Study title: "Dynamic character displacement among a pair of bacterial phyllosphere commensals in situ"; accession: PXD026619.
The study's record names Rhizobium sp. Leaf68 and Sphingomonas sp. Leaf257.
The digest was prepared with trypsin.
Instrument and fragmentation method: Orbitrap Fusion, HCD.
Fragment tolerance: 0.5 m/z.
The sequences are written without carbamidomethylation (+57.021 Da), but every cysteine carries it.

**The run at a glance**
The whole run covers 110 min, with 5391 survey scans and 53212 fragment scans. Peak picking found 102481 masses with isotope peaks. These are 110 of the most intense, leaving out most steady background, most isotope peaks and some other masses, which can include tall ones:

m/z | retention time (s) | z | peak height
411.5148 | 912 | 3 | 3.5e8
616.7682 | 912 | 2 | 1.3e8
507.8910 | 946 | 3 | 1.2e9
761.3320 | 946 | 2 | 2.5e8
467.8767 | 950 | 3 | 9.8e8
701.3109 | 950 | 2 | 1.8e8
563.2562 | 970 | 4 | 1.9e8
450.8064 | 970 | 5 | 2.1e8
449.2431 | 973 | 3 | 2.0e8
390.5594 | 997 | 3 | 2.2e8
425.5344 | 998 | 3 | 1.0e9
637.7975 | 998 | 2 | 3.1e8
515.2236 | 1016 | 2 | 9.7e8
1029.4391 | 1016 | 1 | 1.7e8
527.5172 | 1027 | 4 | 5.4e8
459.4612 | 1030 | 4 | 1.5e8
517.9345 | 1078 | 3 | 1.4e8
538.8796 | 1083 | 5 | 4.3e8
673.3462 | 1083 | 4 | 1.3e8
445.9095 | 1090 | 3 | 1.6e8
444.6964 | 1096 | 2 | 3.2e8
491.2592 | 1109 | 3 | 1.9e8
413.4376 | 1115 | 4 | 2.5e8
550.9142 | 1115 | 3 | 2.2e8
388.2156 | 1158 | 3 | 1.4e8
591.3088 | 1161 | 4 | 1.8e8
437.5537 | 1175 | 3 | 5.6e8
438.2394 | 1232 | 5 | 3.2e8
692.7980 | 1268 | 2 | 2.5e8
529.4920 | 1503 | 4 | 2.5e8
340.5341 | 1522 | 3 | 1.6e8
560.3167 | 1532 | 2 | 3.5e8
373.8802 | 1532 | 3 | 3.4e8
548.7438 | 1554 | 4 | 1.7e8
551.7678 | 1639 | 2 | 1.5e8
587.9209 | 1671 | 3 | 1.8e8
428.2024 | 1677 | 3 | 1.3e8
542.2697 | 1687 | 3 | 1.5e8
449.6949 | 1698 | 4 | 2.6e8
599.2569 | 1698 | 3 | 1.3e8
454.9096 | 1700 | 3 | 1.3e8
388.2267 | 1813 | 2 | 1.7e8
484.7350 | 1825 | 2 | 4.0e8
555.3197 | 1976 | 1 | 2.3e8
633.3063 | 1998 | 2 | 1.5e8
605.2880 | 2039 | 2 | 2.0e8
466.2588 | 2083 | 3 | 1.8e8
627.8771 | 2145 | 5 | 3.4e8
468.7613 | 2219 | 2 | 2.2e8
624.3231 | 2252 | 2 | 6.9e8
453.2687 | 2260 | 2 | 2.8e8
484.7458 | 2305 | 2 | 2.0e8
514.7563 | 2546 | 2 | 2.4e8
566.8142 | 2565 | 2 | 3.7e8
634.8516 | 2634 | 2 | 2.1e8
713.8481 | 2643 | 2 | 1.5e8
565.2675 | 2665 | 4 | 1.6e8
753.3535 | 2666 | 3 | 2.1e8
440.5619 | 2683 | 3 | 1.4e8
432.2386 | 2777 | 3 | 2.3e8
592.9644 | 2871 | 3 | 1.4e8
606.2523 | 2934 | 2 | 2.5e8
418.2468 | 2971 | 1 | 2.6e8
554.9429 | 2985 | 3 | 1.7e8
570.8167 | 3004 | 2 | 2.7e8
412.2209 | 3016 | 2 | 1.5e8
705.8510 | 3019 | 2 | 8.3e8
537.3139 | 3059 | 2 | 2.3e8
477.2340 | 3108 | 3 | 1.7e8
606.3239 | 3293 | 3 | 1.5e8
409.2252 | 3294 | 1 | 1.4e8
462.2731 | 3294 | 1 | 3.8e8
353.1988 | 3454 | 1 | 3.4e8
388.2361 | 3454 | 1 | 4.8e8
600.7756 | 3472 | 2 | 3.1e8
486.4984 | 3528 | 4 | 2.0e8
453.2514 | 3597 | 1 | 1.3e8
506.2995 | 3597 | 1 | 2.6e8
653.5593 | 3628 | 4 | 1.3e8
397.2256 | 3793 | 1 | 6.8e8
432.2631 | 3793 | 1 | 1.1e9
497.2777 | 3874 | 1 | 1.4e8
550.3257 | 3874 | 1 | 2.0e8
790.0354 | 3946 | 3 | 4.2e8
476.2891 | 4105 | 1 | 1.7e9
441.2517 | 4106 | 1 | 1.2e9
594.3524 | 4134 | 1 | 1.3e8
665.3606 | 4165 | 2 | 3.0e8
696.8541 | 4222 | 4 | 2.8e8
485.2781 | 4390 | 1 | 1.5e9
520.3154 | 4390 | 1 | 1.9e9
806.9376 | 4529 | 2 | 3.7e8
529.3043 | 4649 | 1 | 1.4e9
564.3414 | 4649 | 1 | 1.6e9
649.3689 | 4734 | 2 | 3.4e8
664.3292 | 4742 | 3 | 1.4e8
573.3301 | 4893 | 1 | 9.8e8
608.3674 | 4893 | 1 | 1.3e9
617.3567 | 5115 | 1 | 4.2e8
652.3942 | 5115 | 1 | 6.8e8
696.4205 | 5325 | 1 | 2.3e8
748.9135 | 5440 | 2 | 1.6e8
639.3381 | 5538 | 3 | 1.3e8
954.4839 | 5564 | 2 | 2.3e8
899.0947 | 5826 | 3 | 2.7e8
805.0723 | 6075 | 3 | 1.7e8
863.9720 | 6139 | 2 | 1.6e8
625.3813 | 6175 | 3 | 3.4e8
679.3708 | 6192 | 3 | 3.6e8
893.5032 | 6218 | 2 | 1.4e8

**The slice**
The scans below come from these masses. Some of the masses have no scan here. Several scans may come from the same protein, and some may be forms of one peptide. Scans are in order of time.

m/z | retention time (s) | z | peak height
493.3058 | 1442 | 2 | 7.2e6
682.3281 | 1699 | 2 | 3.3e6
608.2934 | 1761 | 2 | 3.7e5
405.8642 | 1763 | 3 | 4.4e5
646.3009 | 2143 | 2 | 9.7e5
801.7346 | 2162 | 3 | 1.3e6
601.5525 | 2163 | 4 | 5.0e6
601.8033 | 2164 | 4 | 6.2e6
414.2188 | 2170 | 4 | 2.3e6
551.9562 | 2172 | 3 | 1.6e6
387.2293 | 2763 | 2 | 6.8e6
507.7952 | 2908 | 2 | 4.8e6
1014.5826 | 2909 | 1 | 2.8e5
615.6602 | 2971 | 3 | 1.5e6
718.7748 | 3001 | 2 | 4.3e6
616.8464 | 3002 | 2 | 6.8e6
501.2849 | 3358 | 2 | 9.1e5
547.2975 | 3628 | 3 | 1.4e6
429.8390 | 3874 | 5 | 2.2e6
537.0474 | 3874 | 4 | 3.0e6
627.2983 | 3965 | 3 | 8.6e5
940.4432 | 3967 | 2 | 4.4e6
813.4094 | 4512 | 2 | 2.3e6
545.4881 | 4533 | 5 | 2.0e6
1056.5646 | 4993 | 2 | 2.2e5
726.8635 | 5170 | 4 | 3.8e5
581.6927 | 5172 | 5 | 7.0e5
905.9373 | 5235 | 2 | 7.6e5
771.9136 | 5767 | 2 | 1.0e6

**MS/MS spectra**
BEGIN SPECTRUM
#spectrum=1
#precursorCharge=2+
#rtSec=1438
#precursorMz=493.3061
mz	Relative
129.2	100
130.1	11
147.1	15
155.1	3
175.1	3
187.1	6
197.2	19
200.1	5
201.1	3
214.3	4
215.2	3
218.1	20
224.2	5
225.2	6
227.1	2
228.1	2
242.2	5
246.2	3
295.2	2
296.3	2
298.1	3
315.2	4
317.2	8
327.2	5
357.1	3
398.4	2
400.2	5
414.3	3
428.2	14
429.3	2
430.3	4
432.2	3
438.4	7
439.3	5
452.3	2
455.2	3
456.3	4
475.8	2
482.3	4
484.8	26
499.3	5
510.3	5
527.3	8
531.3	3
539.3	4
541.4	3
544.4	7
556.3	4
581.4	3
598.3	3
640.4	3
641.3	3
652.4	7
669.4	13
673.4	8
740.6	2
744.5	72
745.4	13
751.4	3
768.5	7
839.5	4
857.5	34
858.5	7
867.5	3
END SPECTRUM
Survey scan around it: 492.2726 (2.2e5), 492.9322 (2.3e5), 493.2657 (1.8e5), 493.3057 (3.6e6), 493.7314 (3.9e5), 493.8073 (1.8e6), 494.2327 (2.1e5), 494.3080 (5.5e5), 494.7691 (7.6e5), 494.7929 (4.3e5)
Matches:
* KIAENLVAK	very strong, 99%
Protein: Cytokinin riboside 5'-monophosphate phosphoribohydrolase (N4G62_03000, A0ABU5LM50, Sphingomonas sanguinis)
Matched peaks: 129.2 [y1-H2O], 147.1 [y1], 200.1 [y2-H2O], 214.3 [a2], 218.1 [y2], 224.2 [b2-H2O], 225.2 [b2-NH3], 242.2 [b2], 295.2 [b3-H2O], 317.2 [y3], 414.3 [a4], 430.3 [y4], 527.3 [y5-NH3], 539.3 [b5-NH3], 544.4 [y5], 556.3 [b5], 652.4 [b6-NH3], 669.4 [b6], 673.4 [y6], 744.5 [y7], 745.4 [y7 13C], 751.4 [b7-NH3], 768.5 [b7], 857.5 [y8], 858.5 [y8 13C]

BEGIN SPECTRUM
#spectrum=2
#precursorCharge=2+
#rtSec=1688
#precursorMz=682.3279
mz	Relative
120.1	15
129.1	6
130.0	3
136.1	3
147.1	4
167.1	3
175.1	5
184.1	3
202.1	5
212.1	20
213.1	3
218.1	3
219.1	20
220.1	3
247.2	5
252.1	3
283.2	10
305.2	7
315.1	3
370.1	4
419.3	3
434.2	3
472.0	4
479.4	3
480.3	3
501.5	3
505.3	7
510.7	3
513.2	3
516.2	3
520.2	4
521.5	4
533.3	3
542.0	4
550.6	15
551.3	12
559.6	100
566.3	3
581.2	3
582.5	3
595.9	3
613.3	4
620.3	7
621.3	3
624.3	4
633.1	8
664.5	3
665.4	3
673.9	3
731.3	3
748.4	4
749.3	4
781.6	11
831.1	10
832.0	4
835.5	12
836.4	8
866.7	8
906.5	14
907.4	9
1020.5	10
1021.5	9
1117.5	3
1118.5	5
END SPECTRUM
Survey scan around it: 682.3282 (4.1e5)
Matches:
* VFPNASQDAESAK	very strong, 99%
Protein: Cytokinin riboside 5'-monophosphate phosphoribohydrolase (N4G62_03000, A0ABU5LM50, Sphingomonas sanguinis)
Matched peaks: 120.1 [imm(F)], 129.1 [y1-H2O], 147.1 [y1], 218.1 [y2], 219.1 [a2], 247.2 [b2], 305.2 [y3], 434.2 [y4], 505.3 [y5], 510.7 [y10^2+], 550.6 [y11-H2O^2+], 559.6 [y11^2+], 620.3 [y6], 621.3 [y6 13C], 731.3 [y7-NH3], 748.4 [y7], 835.5 [y8], 836.4 [y8 13C], 906.5 [y9], 907.4 [y9 13C], 1020.5 [y10], 1117.5 [y11], 1118.5 [a11]

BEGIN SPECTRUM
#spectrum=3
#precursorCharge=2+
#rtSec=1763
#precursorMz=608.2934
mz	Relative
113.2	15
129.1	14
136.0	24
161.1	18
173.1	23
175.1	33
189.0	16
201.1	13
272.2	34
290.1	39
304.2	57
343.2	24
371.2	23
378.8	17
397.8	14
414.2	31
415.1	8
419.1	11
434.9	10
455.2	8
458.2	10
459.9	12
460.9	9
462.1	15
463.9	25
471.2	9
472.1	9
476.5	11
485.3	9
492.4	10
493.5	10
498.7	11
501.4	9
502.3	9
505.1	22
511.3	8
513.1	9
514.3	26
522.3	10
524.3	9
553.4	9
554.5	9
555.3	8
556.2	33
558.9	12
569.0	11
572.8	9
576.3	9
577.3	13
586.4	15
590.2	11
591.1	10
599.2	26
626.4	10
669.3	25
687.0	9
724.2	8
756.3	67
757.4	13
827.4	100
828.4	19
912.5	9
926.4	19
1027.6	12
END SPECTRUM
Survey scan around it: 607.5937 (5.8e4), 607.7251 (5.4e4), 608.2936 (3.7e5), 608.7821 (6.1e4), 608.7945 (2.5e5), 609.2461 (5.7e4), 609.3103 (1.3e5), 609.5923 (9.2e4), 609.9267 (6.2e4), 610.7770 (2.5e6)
Matches:
* GMTVASLHDER	very strong, 99%
Protein: MBL fold metallo-hydrolase (HKX05_19320, A0A7Y7QZQ6, Sphingomonas sanguinis)
Matched peaks: 161.1 [a2], 175.1 [y1], 189.0 [b2], 272.2 [b3-H2O], 290.1 [b3], 304.2 [y2], 371.2 [b4-H2O], 378.8 [y6^2+], 414.2 [y7^2+], 419.1 [y3], 463.9 [y8^2+], 514.3 [y9^2+], 556.2 [y4], 599.2 [parent-H2O^2+], 669.3 [y5], 756.3 [y6], 757.4 [y6 13C], 827.4 [y7], 828.4 [y7 13C], 912.5 [b9], 926.4 [y8], 1027.6 [y9]

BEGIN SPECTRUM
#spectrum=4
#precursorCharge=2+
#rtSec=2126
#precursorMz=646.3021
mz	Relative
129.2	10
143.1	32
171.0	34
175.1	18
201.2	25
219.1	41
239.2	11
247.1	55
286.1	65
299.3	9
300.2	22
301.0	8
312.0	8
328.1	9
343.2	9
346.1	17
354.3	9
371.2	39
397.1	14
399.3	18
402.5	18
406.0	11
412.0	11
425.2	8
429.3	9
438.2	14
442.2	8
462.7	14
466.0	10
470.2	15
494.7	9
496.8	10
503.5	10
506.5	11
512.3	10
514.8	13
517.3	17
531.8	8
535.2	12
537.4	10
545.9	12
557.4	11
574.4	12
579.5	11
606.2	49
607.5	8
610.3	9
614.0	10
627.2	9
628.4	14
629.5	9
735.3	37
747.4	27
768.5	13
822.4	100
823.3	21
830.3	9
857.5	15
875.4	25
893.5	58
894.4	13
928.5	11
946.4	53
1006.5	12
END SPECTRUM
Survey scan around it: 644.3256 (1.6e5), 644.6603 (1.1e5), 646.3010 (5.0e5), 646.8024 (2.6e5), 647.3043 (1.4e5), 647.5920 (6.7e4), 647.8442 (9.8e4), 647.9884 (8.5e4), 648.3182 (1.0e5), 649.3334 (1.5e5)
Matches:
* VADLASEAECAR	very strong, 99%
Protein: FemAB family PEP-CTERM system-associated protein (N4G62_10960, A0ABU5LRL8, Sphingomonas sanguinis)
Matched peaks: 143.1 [a2], 171.0 [b2], 175.1 [y1], 286.1 [b3], 371.2 [a4], 399.3 [b4], 406.0 [y3], 442.2 [a5], 470.2 [b5], 535.2 [y4], 606.2 [y5], 735.3 [y6], 822.4 [y7], 823.3 [y7 13C], 893.5 [y8], 894.4 [y8 13C], 1006.5 [y9]

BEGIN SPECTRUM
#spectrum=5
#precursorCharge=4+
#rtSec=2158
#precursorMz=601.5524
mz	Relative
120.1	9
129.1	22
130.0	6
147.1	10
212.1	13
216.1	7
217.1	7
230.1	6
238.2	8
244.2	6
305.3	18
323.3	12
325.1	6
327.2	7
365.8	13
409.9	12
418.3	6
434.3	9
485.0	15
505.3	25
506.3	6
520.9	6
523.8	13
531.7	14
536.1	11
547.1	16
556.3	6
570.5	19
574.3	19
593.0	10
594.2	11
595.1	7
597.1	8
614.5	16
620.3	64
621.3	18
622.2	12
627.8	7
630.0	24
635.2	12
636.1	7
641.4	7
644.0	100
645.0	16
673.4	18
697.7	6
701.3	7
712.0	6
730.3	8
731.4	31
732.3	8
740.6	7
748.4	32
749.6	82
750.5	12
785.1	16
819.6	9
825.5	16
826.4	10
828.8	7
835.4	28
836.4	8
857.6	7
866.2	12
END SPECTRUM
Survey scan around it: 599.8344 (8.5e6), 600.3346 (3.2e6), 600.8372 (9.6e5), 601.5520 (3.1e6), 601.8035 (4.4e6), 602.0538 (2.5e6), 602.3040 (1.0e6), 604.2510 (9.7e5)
Relative to scan 2, the neutral mass is about 1039.54 Da heavier. The peaks in common include that scan's y1, y3, y4, y5, y6, y7 and y8.
Matches:
* TDKTQVPNRVFPNASQDAESAK	very strong, 99%
Protein: Cytokinin riboside 5'-monophosphate phosphoribohydrolase (N4G62_03000, A0ABU5LM50, Sphingomonas sanguinis)
Matched peaks: 120.1 [imm(F)], 129.1 [y1-H2O], 147.1 [y1], 305.3 [y3], 327.2 [b3-H2O], 434.3 [y4], 505.3 [y5], 506.3 [y5 13C], 520.9 [b9^2+], 556.3 [b5-H2O], 570.5 [b10^2+], 574.3 [b5], 597.1 [parent-H2O^4+], 620.3 [y6], 621.3 [y6 13C], 644.0 [b11^2+], 673.4 [b6], 731.4 [y7-NH3], 732.3 [y7-NH3 13C], 748.4 [y7], 749.6 [b13^2+], 785.1 [b14^2+], 819.6 [b15-H2O^2+], 835.4 [y8], 836.4 [y8 13C], 866.2 [y16^2+]

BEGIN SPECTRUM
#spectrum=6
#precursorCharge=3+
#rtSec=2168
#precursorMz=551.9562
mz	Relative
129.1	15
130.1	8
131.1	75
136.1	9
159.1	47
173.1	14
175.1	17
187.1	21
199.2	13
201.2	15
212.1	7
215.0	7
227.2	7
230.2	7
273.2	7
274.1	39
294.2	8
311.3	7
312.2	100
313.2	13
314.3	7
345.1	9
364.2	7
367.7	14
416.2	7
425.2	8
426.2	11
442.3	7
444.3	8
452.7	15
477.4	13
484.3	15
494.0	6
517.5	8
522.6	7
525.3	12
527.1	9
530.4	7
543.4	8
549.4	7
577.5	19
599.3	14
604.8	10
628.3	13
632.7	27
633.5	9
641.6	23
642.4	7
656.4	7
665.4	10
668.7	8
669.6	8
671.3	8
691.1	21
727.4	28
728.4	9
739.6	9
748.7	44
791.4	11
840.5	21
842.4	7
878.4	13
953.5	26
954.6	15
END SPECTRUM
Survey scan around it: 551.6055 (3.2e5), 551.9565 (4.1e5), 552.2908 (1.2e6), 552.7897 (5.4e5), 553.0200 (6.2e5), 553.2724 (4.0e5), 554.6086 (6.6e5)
Matches:
* SADVQTVLIKDGDHR	very strong, 99%
Protein: Alpha/beta hydrolase (N4G62_02505, A0ABU5LLU0, Sphingomonas sanguinis)
Matched peaks: 131.1 [a2], 159.1 [b2], 175.1 [y1], 274.1 [b3], 294.2 [y2-H2O], 312.2 [y2], 364.2 [y6^2+], 477.4 [y8^2+], 484.3 [y4], 527.1 [y9^2+], 599.3 [y5], 641.6 [y11^2+], 691.1 [y12^2+], 727.4 [y6], 728.4 [y6 13C], 739.6 [y13-H2O^2+], 748.7 [y13^2+], 840.5 [y7], 953.5 [y8], 954.6 [y8 13C]

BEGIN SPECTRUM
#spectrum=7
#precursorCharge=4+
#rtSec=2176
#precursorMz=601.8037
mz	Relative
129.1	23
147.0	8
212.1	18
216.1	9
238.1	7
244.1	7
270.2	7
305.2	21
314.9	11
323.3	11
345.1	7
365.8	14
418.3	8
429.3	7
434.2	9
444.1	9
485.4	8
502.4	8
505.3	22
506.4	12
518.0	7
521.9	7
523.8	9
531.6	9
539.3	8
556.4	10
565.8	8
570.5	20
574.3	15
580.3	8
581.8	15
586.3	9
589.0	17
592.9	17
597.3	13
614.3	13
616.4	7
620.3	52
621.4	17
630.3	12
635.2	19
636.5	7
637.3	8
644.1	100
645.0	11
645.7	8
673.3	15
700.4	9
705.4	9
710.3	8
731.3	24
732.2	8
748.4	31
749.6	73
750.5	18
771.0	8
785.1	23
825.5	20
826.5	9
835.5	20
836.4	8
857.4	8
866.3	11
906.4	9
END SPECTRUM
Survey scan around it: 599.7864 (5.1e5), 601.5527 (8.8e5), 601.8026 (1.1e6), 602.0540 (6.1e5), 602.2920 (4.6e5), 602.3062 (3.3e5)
Matches:
* TDKTQVPNRVFPNASQDAESAK as its M+1 isotope	very strong, 98%
Protein: Cytokinin riboside 5'-monophosphate phosphoribohydrolase (N4G62_03000, A0ABU5LM50, Sphingomonas sanguinis)
Matched peaks: 129.1 [y1-H2O], 147.0 [y1], 305.2 [y3], 345.1 [b3], 418.3 [y8^2+ or a4], 429.3 [b4-NH3], 434.2 [y4], 505.3 [y5], 570.5 [b10^2+], 574.3 [b5], 597.3 [parent-H2O^4+], 620.3 [y6], 621.4 [y6 13C], 644.1 [b11^2+], 673.3 [b6], 748.4 [y7], 749.6 [b13^2+], 785.1 [b14^2+], 835.5 [y8], 836.4 [y8 13C], 866.3 [y16^2+], 906.4 [y9]

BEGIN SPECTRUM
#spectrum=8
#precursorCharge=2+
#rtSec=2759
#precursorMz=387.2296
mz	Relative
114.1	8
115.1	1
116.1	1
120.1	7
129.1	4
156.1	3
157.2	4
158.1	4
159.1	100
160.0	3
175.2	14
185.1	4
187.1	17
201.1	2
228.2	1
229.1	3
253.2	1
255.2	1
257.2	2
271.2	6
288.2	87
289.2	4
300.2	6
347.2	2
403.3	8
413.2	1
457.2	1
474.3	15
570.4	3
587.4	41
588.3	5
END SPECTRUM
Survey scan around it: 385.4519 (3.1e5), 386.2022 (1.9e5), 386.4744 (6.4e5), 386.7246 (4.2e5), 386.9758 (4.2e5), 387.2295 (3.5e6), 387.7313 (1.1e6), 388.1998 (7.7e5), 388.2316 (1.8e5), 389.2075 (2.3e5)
Matches:
* SVIADIR	weak, 50%
* SVLADLR	weak, 50%
Mass alone cannot separate the I and L versions.
Protein: Protein ndvB (BMW22_22500, A0A1L3ZED9, Rhizobium leguminosarum)
Matched peaks for the leading candidate: 157.2 [y1-H2O], 159.1 [a2], 175.2 [y1], 187.1 [b2], 271.2 [y2-NH3], 288.2 [y2], 300.2 [b3], 403.3 [y3], 474.3 [y4], 570.4 [y5-NH3], 587.4 [y5], 588.3 [y5 13C]

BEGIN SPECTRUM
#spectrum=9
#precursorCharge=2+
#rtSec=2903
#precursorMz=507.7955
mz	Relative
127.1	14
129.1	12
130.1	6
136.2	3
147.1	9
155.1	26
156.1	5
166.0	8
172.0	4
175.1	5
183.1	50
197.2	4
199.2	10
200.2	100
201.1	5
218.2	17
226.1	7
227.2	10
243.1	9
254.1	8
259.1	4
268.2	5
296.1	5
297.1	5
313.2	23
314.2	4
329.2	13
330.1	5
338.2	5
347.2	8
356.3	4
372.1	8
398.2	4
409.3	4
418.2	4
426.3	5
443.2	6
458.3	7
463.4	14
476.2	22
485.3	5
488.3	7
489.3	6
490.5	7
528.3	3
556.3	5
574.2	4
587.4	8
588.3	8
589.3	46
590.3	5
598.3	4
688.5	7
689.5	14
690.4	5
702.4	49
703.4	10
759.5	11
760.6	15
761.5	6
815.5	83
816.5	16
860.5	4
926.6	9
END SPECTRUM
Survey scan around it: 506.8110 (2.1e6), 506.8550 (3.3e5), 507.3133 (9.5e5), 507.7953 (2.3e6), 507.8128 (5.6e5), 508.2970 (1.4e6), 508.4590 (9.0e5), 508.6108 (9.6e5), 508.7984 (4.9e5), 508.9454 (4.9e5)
Matches:
* AQLLLEEAK	very strong, 99%
Protein: Cytokinin riboside 5'-monophosphate phosphoribohydrolase (N4G62_03000, A0ABU5LM50, Sphingomonas sanguinis)
Matched peaks: 129.1 [y1-H2O], 147.1 [y1], 172.0 [a2], 183.1 [b2-NH3], 200.2 [b2], 218.2 [y2], 296.1 [b3-NH3], 313.2 [b3], 329.2 [y3-H2O], 347.2 [y3], 409.3 [b4-NH3], 426.3 [b4], 458.3 [y4-H2O], 463.4 [y8-H2O^2+], 476.2 [y4], 589.3 [y5], 590.3 [y5 13C], 702.4 [y6], 703.4 [y6 13C], 815.5 [y7], 816.5 [y7 13C], 926.6 [y8-NH3]

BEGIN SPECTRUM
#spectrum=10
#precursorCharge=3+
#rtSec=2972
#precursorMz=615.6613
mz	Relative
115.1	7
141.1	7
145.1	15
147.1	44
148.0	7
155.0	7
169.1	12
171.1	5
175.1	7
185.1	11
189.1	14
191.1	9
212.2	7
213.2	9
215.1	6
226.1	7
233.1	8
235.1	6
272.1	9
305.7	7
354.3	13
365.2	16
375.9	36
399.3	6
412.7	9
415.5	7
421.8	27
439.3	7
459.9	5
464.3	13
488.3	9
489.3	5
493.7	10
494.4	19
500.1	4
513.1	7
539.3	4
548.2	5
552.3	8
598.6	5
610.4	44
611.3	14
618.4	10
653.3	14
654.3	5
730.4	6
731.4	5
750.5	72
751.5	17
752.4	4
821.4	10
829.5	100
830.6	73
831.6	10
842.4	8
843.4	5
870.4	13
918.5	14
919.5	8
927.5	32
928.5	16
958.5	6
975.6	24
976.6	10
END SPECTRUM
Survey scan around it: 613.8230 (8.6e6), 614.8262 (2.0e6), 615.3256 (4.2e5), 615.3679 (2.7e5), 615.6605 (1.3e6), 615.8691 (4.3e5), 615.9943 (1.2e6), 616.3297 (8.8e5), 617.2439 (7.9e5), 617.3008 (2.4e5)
Matches:
* LERPNPYGPAPTVYTR(+14.02)	strong, 85%
Protein: Alpha/beta hydrolase (N4G62_02505, A0ABU5LLU0, Sphingomonas sanguinis)
Matched peaks: 171.1 [y1-H2O], 189.1 [y1], 215.1 [a2], 272.1 [y2-H2O], 305.7 [b5^2+], 354.3 [b6^2+], 375.9 [y6^2+], 399.3 [b3], 459.9 [y8^2+], 464.3 [b8^2+], 488.3 [y9^2+], 539.3 [b10-H2O^2+], 548.2 [b10^2+], 552.3 [y4], 610.4 [b5], 611.3 [b5 13C], 618.4 [y11^2+], 653.3 [y5], 654.3 [y5 13C], 750.5 [y6], 751.5 [y6 13C], 821.4 [y7], 870.4 [b7], 918.5 [y8], 919.5 [y8 13C], 927.5 [b8], 928.5 [b8 13C], 958.5 [y9-NH3], 975.6 [y9], 976.6 [y9 13C]

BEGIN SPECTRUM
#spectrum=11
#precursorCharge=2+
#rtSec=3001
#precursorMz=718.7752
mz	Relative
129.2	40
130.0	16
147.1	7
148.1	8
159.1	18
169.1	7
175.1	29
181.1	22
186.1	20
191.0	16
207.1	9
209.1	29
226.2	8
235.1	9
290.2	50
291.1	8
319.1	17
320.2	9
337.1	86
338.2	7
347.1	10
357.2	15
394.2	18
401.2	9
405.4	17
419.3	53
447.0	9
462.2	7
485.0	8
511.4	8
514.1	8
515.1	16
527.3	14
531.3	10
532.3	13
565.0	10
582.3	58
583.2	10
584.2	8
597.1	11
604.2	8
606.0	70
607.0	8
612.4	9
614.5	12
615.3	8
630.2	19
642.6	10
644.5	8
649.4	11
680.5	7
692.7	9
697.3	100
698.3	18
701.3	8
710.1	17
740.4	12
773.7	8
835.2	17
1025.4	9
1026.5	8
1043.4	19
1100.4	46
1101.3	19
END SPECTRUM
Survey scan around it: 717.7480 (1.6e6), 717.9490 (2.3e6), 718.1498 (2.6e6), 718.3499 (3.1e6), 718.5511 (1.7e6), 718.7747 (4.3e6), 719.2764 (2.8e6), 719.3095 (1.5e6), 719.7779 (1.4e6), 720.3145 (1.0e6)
Matches: none found

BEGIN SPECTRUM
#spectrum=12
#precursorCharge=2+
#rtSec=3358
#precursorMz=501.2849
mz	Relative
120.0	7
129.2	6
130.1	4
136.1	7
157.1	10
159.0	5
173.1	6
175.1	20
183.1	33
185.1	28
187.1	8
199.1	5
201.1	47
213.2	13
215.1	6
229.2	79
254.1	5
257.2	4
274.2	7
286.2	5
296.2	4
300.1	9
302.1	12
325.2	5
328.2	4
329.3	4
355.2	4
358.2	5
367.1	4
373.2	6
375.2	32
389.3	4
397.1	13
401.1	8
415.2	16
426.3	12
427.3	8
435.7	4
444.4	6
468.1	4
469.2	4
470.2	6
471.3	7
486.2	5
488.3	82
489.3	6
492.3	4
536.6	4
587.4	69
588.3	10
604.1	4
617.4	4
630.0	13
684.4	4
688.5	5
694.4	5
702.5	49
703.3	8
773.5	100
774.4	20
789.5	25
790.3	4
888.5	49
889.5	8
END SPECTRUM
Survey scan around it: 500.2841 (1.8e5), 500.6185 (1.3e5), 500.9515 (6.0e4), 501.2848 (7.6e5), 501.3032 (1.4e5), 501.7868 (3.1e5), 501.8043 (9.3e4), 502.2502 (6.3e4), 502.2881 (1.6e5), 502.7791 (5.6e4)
Matches:
* LDADVLTVR	very strong, 99%
Protein: FemAB family PEP-CTERM system-associated protein (N4G62_10960, A0ABU5LRL8, Sphingomonas sanguinis)
Matched peaks: 157.1 [y1-H2O], 175.1 [y1], 201.1 [a2], 229.2 [b2], 257.2 [y2-NH3], 274.2 [y2], 300.1 [b3], 358.2 [y3-NH3], 375.2 [y3], 397.1 [b4-H2O], 415.2 [b4], 470.2 [y4-H2O], 471.3 [y4-NH3], 486.2 [a5], 488.3 [y4], 489.3 [y4 13C], 492.3 [parent-H2O^2+], 587.4 [y5], 588.3 [y5 13C], 684.4 [y6-H2O], 702.5 [y6], 703.3 [y6 13C], 773.5 [y7], 774.4 [y7 13C], 888.5 [y8], 889.5 [y8 13C]

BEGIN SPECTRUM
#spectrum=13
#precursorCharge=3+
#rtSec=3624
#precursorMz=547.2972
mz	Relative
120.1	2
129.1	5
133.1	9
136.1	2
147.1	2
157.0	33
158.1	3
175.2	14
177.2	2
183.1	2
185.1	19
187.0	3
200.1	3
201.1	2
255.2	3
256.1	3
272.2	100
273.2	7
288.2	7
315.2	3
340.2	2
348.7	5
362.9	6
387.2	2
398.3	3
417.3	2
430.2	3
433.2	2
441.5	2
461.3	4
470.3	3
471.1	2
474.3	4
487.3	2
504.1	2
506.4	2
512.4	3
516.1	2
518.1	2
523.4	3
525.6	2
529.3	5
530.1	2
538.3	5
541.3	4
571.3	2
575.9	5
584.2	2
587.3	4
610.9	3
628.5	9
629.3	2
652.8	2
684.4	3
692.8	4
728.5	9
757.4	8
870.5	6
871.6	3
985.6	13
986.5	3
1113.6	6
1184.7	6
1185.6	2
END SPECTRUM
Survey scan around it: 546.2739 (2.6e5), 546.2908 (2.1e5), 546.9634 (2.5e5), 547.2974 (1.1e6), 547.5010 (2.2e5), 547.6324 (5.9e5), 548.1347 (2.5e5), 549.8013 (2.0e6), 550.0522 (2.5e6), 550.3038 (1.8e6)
Matches:
* ALAQDLEVVTGRDPR	very strong, 99%
Protein: FemAB family PEP-CTERM system-associated protein (N4G62_10960, A0ABU5LRL8, Sphingomonas sanguinis)
Matched peaks: 157.0 [a2 or y1-H2O], 175.2 [y1], 185.1 [b2], 255.2 [y2-NH3], 256.1 [b3], 272.2 [y2], 387.2 [y3], 470.3 [b9^2+], 571.3 [y10^2+], 628.5 [y11^2+], 728.5 [y13^2+]

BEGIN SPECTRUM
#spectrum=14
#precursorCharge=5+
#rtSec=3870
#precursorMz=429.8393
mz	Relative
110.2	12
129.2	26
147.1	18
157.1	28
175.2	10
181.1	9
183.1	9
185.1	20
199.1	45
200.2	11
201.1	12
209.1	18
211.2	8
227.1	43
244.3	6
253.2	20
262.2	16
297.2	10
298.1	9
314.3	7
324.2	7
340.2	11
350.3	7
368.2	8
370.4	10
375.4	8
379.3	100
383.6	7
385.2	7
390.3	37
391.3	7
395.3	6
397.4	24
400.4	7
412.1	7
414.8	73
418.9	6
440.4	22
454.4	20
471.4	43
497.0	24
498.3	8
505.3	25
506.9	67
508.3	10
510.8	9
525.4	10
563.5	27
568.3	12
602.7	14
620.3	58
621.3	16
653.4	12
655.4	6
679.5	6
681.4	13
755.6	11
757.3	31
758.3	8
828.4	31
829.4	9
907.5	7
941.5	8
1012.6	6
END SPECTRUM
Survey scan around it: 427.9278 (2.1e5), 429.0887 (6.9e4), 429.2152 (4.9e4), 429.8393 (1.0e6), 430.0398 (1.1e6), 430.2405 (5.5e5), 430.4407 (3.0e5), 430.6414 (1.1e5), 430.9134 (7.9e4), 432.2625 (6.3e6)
Matches:
* IPEPAKAEALLALAHDDKSR	very strong, 99%
Protein: Cytokinin riboside 5'-monophosphate phosphoribohydrolase (N4G62_03000, A0ABU5LM50, Sphingomonas sanguinis)
Matched peaks: 110.2 [imm(H)], 157.1 [y1-H2O], 175.2 [y1], 183.1 [a2], 211.2 [b2], 253.2 [y4^2+], 262.2 [y2], 340.2 [b3], 379.3 [y6^2+], 390.3 [y3], 391.3 [y3 13C], 414.8 [y7^2+], 418.9 [b8^2+], 454.4 [b9^2+], 471.4 [y8^2+], 505.3 [y4], 506.9 [y9^2+], 508.3 [b5], 510.8 [b10^2+], 563.5 [y10^2+], 602.7 [y17^3+ or b12^2+], 620.3 [y5], 621.3 [y5 13C], 655.4 [y12^2+], 679.5 [a7], 755.6 [y14^2+], 757.3 [y6], 758.3 [y6 13C], 828.4 [y7], 829.4 [y7 13C], 907.5 [b9], 941.5 [y8], 1012.6 [y9]

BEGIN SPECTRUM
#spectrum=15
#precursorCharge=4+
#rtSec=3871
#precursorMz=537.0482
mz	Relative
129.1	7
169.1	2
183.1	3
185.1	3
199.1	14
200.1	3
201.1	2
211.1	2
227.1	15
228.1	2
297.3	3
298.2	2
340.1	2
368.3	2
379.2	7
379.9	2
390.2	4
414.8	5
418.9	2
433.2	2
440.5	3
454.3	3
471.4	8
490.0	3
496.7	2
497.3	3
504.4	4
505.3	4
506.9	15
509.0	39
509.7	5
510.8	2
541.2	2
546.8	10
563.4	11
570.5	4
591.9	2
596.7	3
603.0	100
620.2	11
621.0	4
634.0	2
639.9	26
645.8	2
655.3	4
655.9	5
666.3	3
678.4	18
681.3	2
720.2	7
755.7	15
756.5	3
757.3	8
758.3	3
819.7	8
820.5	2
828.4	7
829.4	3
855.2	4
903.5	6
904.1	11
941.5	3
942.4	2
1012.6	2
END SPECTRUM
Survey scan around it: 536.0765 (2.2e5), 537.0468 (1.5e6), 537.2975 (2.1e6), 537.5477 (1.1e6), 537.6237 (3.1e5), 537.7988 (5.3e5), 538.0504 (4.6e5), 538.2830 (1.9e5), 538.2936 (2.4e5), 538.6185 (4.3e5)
Same neutral mass as scan 14, in a different charge state and at about the same time. The peaks in common include scan 14's y6, y7, y8, y9, y9^2+, y10^2+, y12^2+ and y14^2+.
Matches:
* IPEPAKAEALLALAHDDKSR	very strong, 99%
Protein: Cytokinin riboside 5'-monophosphate phosphoribohydrolase (N4G62_03000, A0ABU5LM50, Sphingomonas sanguinis)
Matched peaks: 183.1 [a2], 211.1 [b2], 340.1 [b3], 390.2 [y3], 454.3 [b9^2+], 505.3 [y4], 506.9 [y9^2+], 546.8 [y15^3+], 563.4 [y10^2+], 603.0 [b12^2+ or y17^3+], 620.2 [y5 or y11^2+], 655.3 [y12^2+], 678.4 [y19^3+], 720.2 [y13^2+], 755.7 [y14^2+], 757.3 [y6], 758.3 [y6 13C], 819.7 [y15^2+], 828.4 [y7], 829.4 [y7 13C], 855.2 [y16^2+], 903.5 [y17^2+], 941.5 [y8], 942.4 [y8 13C], 1012.6 [y9]

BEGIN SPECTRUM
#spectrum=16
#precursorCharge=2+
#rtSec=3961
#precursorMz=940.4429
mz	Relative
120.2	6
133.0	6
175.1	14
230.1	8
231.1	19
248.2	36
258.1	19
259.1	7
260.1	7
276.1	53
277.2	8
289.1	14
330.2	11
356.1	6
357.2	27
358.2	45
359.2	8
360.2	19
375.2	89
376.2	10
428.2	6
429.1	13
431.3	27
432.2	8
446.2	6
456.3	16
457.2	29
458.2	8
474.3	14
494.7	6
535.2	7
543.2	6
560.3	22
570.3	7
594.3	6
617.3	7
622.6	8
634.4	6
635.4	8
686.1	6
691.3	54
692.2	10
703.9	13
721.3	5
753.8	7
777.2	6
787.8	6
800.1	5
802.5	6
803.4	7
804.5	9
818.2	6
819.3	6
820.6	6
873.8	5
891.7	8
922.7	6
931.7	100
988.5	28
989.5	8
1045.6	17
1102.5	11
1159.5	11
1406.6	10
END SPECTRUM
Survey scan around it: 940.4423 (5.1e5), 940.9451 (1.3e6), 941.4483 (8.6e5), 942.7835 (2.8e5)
Matches:
* QFVVCSGGGPSIMEAANR	very strong, 99%
Protein: Cytokinin riboside 5'-monophosphate phosphoribohydrolase (N4G62_03000, A0ABU5LM50, Sphingomonas sanguinis)
Matched peaks: 120.2 [imm(F)], 175.1 [y1], 248.2 [a2], 258.1 [b2-H2O], 276.1 [b2], 289.1 [y2], 357.2 [b3-H2O], 358.2 [b3-NH3], 359.2 [b3-NH3 13C], 360.2 [y3], 375.2 [b3], 376.2 [b3 13C], 431.3 [y4], 432.2 [y4 13C], 446.2 [a4], 456.3 [b4-H2O], 457.2 [b4-NH3], 458.2 [b4-NH3 13C], 474.3 [b4], 494.7 [y9^2+], 560.3 [y5], 617.3 [b5-NH3], 634.4 [b5], 691.3 [y6], 692.2 [y6 13C], 703.9 [y14^2+], 721.3 [b6], 804.5 [y7], 818.2 [b8-NH3], 931.7 [parent-H2O^2+], 988.5 [y9], 989.5 [b10], 1045.6 [y10], 1102.5 [y11], 1159.5 [y12], 1406.6 [y14]

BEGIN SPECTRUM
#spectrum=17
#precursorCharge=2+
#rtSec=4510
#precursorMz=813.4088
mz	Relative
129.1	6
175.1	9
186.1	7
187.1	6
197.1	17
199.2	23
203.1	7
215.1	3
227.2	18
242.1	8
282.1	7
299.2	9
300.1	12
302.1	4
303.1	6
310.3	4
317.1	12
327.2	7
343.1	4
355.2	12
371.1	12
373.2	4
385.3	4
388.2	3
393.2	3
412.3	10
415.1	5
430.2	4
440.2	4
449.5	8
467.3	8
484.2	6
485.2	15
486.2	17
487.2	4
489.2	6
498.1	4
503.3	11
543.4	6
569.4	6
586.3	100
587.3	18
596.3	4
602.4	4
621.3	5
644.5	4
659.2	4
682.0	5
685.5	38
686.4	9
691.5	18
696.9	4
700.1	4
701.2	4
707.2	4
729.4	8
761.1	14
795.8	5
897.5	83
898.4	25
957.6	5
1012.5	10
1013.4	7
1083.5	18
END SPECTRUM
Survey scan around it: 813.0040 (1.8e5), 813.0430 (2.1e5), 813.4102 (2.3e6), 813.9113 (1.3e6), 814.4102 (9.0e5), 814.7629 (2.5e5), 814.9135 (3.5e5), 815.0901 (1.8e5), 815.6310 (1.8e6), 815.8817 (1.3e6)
Matches:
* LLQGMADPDVPWQR	very strong, 99%
Protein: Alpha/beta hydrolase (N4G62_02505, A0ABU5LLU0, Sphingomonas sanguinis)
Matched peaks: 175.1 [y1], 199.2 [a2], 227.2 [b2], 303.1 [y2], 327.2 [a3], 355.2 [b3], 412.3 [b4], 489.2 [y3], 543.4 [b5], 569.4 [y4-NH3], 586.3 [y4], 587.3 [y4 13C], 596.3 [b6-H2O], 685.5 [y5], 686.4 [y5 13C], 691.5 [y12-H2O^2+], 729.4 [b7], 897.5 [y7], 898.4 [y7 13C], 1012.5 [y8], 1013.4 [y8 13C], 1083.5 [y9]

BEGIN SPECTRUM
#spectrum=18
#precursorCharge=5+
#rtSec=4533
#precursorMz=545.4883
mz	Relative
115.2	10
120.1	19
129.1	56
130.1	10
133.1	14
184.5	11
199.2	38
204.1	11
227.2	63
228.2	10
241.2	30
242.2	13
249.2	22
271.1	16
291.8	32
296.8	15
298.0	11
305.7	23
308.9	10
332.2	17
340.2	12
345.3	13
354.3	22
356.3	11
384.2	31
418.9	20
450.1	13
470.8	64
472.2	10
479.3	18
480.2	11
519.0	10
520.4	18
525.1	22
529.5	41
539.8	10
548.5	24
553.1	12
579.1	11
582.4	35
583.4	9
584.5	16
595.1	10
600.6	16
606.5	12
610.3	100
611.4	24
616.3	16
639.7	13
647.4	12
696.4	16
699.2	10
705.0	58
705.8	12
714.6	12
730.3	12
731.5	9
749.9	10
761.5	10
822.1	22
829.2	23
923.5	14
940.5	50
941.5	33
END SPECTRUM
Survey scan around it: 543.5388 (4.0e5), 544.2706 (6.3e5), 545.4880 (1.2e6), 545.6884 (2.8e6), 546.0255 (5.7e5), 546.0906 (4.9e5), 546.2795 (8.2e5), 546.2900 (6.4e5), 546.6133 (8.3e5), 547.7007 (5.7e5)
Matches:
* GGRLPEPEACGTAFLKVPLNHFGAGK	very strong, 99%
Protein: MBL fold metallo-hydrolase (HKX05_19320, A0A7Y7QZQ6, Sphingomonas sanguinis)
Matched peaks: 115.2 [b2], 120.1 [imm(F)], 129.1 [y1-H2O], 204.1 [y2], 241.2 [b5^2+], 271.1 [b3], 305.7 [b6^2+], 308.9 [y6^2+], 332.2 [y4], 354.3 [b7^2+], 384.2 [b4], 418.9 [b8^2+], 470.8 [y9^2+], 479.3 [y5], 584.5 [y11^2+], 610.3 [b6], 611.4 [b6 13C], 616.3 [y6], 714.6 [y13^2+], 730.3 [y7], 749.9 [y14^2+], 829.2 [y16^2+], 923.5 [y9-NH3], 940.5 [y9], 941.5 [y9 13C]

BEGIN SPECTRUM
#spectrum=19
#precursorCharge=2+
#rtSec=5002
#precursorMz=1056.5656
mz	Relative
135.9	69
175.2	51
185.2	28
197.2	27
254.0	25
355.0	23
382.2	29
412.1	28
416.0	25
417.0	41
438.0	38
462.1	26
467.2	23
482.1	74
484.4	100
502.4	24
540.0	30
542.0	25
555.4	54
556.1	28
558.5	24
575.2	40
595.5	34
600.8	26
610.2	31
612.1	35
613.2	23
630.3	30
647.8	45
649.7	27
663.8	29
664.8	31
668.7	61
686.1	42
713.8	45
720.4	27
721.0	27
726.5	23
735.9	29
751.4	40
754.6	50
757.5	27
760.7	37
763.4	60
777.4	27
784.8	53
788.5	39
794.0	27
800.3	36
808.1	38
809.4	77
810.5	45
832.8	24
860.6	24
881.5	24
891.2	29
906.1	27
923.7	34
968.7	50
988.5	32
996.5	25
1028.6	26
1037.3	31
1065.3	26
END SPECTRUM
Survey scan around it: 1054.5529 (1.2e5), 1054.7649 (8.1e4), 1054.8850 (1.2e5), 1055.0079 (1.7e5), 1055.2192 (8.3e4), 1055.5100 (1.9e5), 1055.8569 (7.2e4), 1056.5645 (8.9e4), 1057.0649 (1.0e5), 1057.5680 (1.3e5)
Matches: no reliable match

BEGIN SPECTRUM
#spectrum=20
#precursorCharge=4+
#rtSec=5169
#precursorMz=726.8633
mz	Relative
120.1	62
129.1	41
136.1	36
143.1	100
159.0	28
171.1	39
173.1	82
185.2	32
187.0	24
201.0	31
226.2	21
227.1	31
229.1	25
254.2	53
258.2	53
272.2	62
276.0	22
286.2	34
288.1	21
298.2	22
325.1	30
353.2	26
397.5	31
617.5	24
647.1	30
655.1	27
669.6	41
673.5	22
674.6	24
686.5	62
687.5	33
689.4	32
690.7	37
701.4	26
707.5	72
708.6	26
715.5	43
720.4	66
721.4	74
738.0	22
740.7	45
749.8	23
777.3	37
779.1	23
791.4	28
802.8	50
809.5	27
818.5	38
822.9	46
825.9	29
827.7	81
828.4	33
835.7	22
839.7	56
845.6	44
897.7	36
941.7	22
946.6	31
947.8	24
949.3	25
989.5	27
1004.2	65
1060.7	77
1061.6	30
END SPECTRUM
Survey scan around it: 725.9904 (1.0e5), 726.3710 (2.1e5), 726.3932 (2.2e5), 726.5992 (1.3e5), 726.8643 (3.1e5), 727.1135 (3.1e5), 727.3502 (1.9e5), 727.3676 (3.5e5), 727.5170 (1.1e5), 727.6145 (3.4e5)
Matches:
* GLTVEWVLDTHPHADHFSAAPYLAEK	very strong, 99%
Protein: MBL fold metallo-hydrolase (HKX05_19320, A0A7Y7QZQ6, Sphingomonas sanguinis)
Matched peaks: 120.1 [imm(F)], 129.1 [y1-H2O], 136.1 [imm(Y)], 143.1 [a2], 159.0 [imm(W)], 171.1 [b2], 272.2 [b3], 276.0 [y2], 353.2 [b4-H2O], 617.5 [y11^2+ or b11-H2O^2+], 686.5 [b6], 687.5 [b6 13C], 701.4 [y13-H2O^2+ or y19-H2O^3+], 707.5 [y19^3+], 720.4 [y6], 740.7 [y20^3+], 779.1 [y14^2+ or b14^2+], 791.4 [y7], 827.7 [y15^2+], 845.6 [y22^3+], 946.6 [y17^2+], 949.3 [y9], 1004.2 [y18^2+], 1060.7 [y19^2+]

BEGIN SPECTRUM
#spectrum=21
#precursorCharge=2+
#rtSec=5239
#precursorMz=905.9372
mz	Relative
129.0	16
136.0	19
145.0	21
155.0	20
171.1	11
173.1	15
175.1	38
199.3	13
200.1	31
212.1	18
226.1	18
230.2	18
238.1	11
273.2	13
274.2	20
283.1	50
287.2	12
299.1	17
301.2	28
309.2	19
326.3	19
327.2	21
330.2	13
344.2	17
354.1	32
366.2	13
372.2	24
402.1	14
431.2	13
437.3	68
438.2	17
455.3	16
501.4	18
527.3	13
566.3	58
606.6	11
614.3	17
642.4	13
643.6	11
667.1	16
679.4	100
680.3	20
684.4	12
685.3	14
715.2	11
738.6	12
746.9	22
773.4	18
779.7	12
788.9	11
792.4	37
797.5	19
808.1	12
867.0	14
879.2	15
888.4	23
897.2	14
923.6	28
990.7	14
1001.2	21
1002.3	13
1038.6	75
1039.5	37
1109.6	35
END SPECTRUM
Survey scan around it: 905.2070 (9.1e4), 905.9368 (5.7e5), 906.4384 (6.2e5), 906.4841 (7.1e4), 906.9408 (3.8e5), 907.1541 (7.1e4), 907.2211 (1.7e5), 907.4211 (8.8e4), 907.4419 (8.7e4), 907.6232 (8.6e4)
Matches:
* AGATATDNADMILEYVR	very strong, 99%
Protein: MBL fold metallo-hydrolase (HKX05_19320, A0A7Y7QZQ6, Sphingomonas sanguinis)
Matched peaks: 129.0 [b2], 136.0 [imm(Y)], 175.1 [y1], 200.1 [b3], 273.2 [a4], 274.2 [y2], 283.1 [b4-H2O], 301.2 [b4], 344.2 [a5], 354.1 [b5-H2O], 372.2 [b5], 437.3 [y3], 438.2 [y3 13C], 455.3 [b6-H2O], 566.3 [y4], 679.4 [y5], 680.3 [y5 13C], 684.4 [b8-H2O], 685.3 [b8-NH3], 773.4 [b9], 792.4 [y6], 888.4 [b10], 897.2 [parent-H2O^2+], 923.6 [y7], 1038.6 [y8], 1039.5 [y8 13C], 1109.6 [y9]

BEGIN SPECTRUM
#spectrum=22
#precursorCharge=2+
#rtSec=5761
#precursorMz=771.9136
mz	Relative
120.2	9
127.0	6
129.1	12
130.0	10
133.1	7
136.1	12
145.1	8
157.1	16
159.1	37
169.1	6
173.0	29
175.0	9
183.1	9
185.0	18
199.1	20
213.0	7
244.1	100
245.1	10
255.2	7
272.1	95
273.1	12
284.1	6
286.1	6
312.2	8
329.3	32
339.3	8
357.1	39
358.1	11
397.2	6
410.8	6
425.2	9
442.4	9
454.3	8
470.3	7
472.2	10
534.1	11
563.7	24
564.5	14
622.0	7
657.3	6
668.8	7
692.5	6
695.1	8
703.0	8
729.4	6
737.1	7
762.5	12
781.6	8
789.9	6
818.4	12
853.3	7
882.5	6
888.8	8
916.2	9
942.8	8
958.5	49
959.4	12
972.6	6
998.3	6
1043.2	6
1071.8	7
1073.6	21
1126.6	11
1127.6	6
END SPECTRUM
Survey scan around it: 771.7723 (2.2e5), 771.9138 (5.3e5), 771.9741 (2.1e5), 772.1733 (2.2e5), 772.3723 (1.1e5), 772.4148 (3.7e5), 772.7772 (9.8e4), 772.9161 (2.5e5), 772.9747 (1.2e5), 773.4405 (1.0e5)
Matches:
* TAAIIDPVLDFDPR	very strong, 99%
Protein: MBL fold metallo-hydrolase (HKX05_19320, A0A7Y7QZQ6, Sphingomonas sanguinis)
Matched peaks: 120.2 [imm(F)], 145.1 [a2], 157.1 [y1-H2O], 173.0 [b2], 175.0 [y1], 244.1 [b3], 255.2 [y2-NH3], 272.1 [y2], 329.3 [a4], 339.3 [b4-H2O], 357.1 [b4], 358.1 [b4 13C], 442.4 [a5], 470.3 [b5], 534.1 [y4], 762.5 [y6], 781.6 [b8], 958.5 [y8], 959.4 [y8 13C], 1073.6 [y9]

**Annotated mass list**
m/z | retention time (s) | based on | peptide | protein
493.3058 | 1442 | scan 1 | KIAENLVAK | Cytokinin riboside 5'-monophosphate phosphoribohydrolase (A0ABU5LM50)
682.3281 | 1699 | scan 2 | VFPNASQDAESAK | Cytokinin riboside 5'-monophosphate phosphoribohydrolase (A0ABU5LM50)
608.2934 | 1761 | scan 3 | GMTVASLHDER | MBL fold metallo-hydrolase (A0A7Y7QZQ6)
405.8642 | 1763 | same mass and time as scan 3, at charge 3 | GMTVASLHDER | MBL fold metallo-hydrolase (A0A7Y7QZQ6)
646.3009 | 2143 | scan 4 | VADLASEAECAR | FemAB family PEP-CTERM system-associated protein (A0ABU5LRL8)
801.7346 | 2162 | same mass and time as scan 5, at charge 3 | TDKTQVPNRVFPNASQDAESAK | Cytokinin riboside 5'-monophosphate phosphoribohydrolase (A0ABU5LM50)
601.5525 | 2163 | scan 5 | TDKTQVPNRVFPNASQDAESAK | Cytokinin riboside 5'-monophosphate phosphoribohydrolase (A0ABU5LM50)
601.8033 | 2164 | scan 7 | TDKTQVPNRVFPNASQDAESAK as its M+1 isotope | Cytokinin riboside 5'-monophosphate phosphoribohydrolase (A0ABU5LM50)
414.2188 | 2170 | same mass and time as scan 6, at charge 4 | SADVQTVLIKDGDHR | Alpha/beta hydrolase (A0ABU5LLU0)
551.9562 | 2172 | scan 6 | SADVQTVLIKDGDHR | Alpha/beta hydrolase (A0ABU5LLU0)
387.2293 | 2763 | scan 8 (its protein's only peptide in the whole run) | SVIADIR (I or L uncertain) | Protein ndvB (A0A1L3ZED9) (rests on one peptide)
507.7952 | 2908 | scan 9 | AQLLLEEAK | Cytokinin riboside 5'-monophosphate phosphoribohydrolase (A0ABU5LM50)
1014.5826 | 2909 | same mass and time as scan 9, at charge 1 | AQLLLEEAK | Cytokinin riboside 5'-monophosphate phosphoribohydrolase (A0ABU5LM50)
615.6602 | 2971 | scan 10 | LERPNPYGPAPTVYTR(+14.02) | Alpha/beta hydrolase (A0ABU5LLU0)
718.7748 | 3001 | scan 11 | not assigned | -
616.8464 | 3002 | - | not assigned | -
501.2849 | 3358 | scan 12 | LDADVLTVR | FemAB family PEP-CTERM system-associated protein (A0ABU5LRL8)
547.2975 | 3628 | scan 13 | ALAQDLEVVTGRDPR | FemAB family PEP-CTERM system-associated protein (A0ABU5LRL8)
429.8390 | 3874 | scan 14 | IPEPAKAEALLALAHDDKSR | Cytokinin riboside 5'-monophosphate phosphoribohydrolase (A0ABU5LM50)
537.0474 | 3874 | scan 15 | IPEPAKAEALLALAHDDKSR | Cytokinin riboside 5'-monophosphate phosphoribohydrolase (A0ABU5LM50)
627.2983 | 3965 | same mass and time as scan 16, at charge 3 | QFVVCSGGGPSIMEAANR | Cytokinin riboside 5'-monophosphate phosphoribohydrolase (A0ABU5LM50)
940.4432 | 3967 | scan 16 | QFVVCSGGGPSIMEAANR | Cytokinin riboside 5'-monophosphate phosphoribohydrolase (A0ABU5LM50)
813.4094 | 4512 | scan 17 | LLQGMADPDVPWQR | Alpha/beta hydrolase (A0ABU5LLU0)
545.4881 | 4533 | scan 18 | GGRLPEPEACGTAFLKVPLNHFGAGK | MBL fold metallo-hydrolase (A0A7Y7QZQ6)
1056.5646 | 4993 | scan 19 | not assigned | -
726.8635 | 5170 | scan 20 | GLTVEWVLDTHPHADHFSAAPYLAEK | MBL fold metallo-hydrolase (A0A7Y7QZQ6)
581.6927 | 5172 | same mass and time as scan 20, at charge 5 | GLTVEWVLDTHPHADHFSAAPYLAEK | MBL fold metallo-hydrolase (A0A7Y7QZQ6)
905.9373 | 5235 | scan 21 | AGATATDNADMILEYVR | MBL fold metallo-hydrolase (A0A7Y7QZQ6)
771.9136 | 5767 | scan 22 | TAAIIDPVLDFDPR | MBL fold metallo-hydrolase (A0A7Y7QZQ6)

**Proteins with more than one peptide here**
- Scans 1, 2, 5, 7, 9, 14, 15 and 16: 6 peptides of Cytokinin riboside 5'-monophosphate phosphoribohydrolase (N4G62_03000, A0ABU5LM50, Sphingomonas sanguinis). These scans cover residues 2-23, 63-71, 84-112 and 138-155 of its 295 residues.
- Scans 3, 18, 20, 21 and 22: 5 peptides of MBL fold metallo-hydrolase (HKX05_19320, A0A7Y7QZQ6, Sphingomonas sanguinis). These scans cover residues 8-18, 33-63, 66-91 and 270-295 of its 295 residues.
- Scans 4, 12 and 13: 3 peptides of FemAB family PEP-CTERM system-associated protein (N4G62_10960, A0ABU5LRL8, Sphingomonas sanguinis). These scans cover residues 10-21, 164-178 and 211-219 of its 345 residues.
- Scans 6, 10 and 17: 3 peptides of Alpha/beta hydrolase (N4G62_02505, A0ABU5LLU0, Sphingomonas sanguinis). These scans cover residues 145-160, 184-197 and 207-221 of its 242 residues.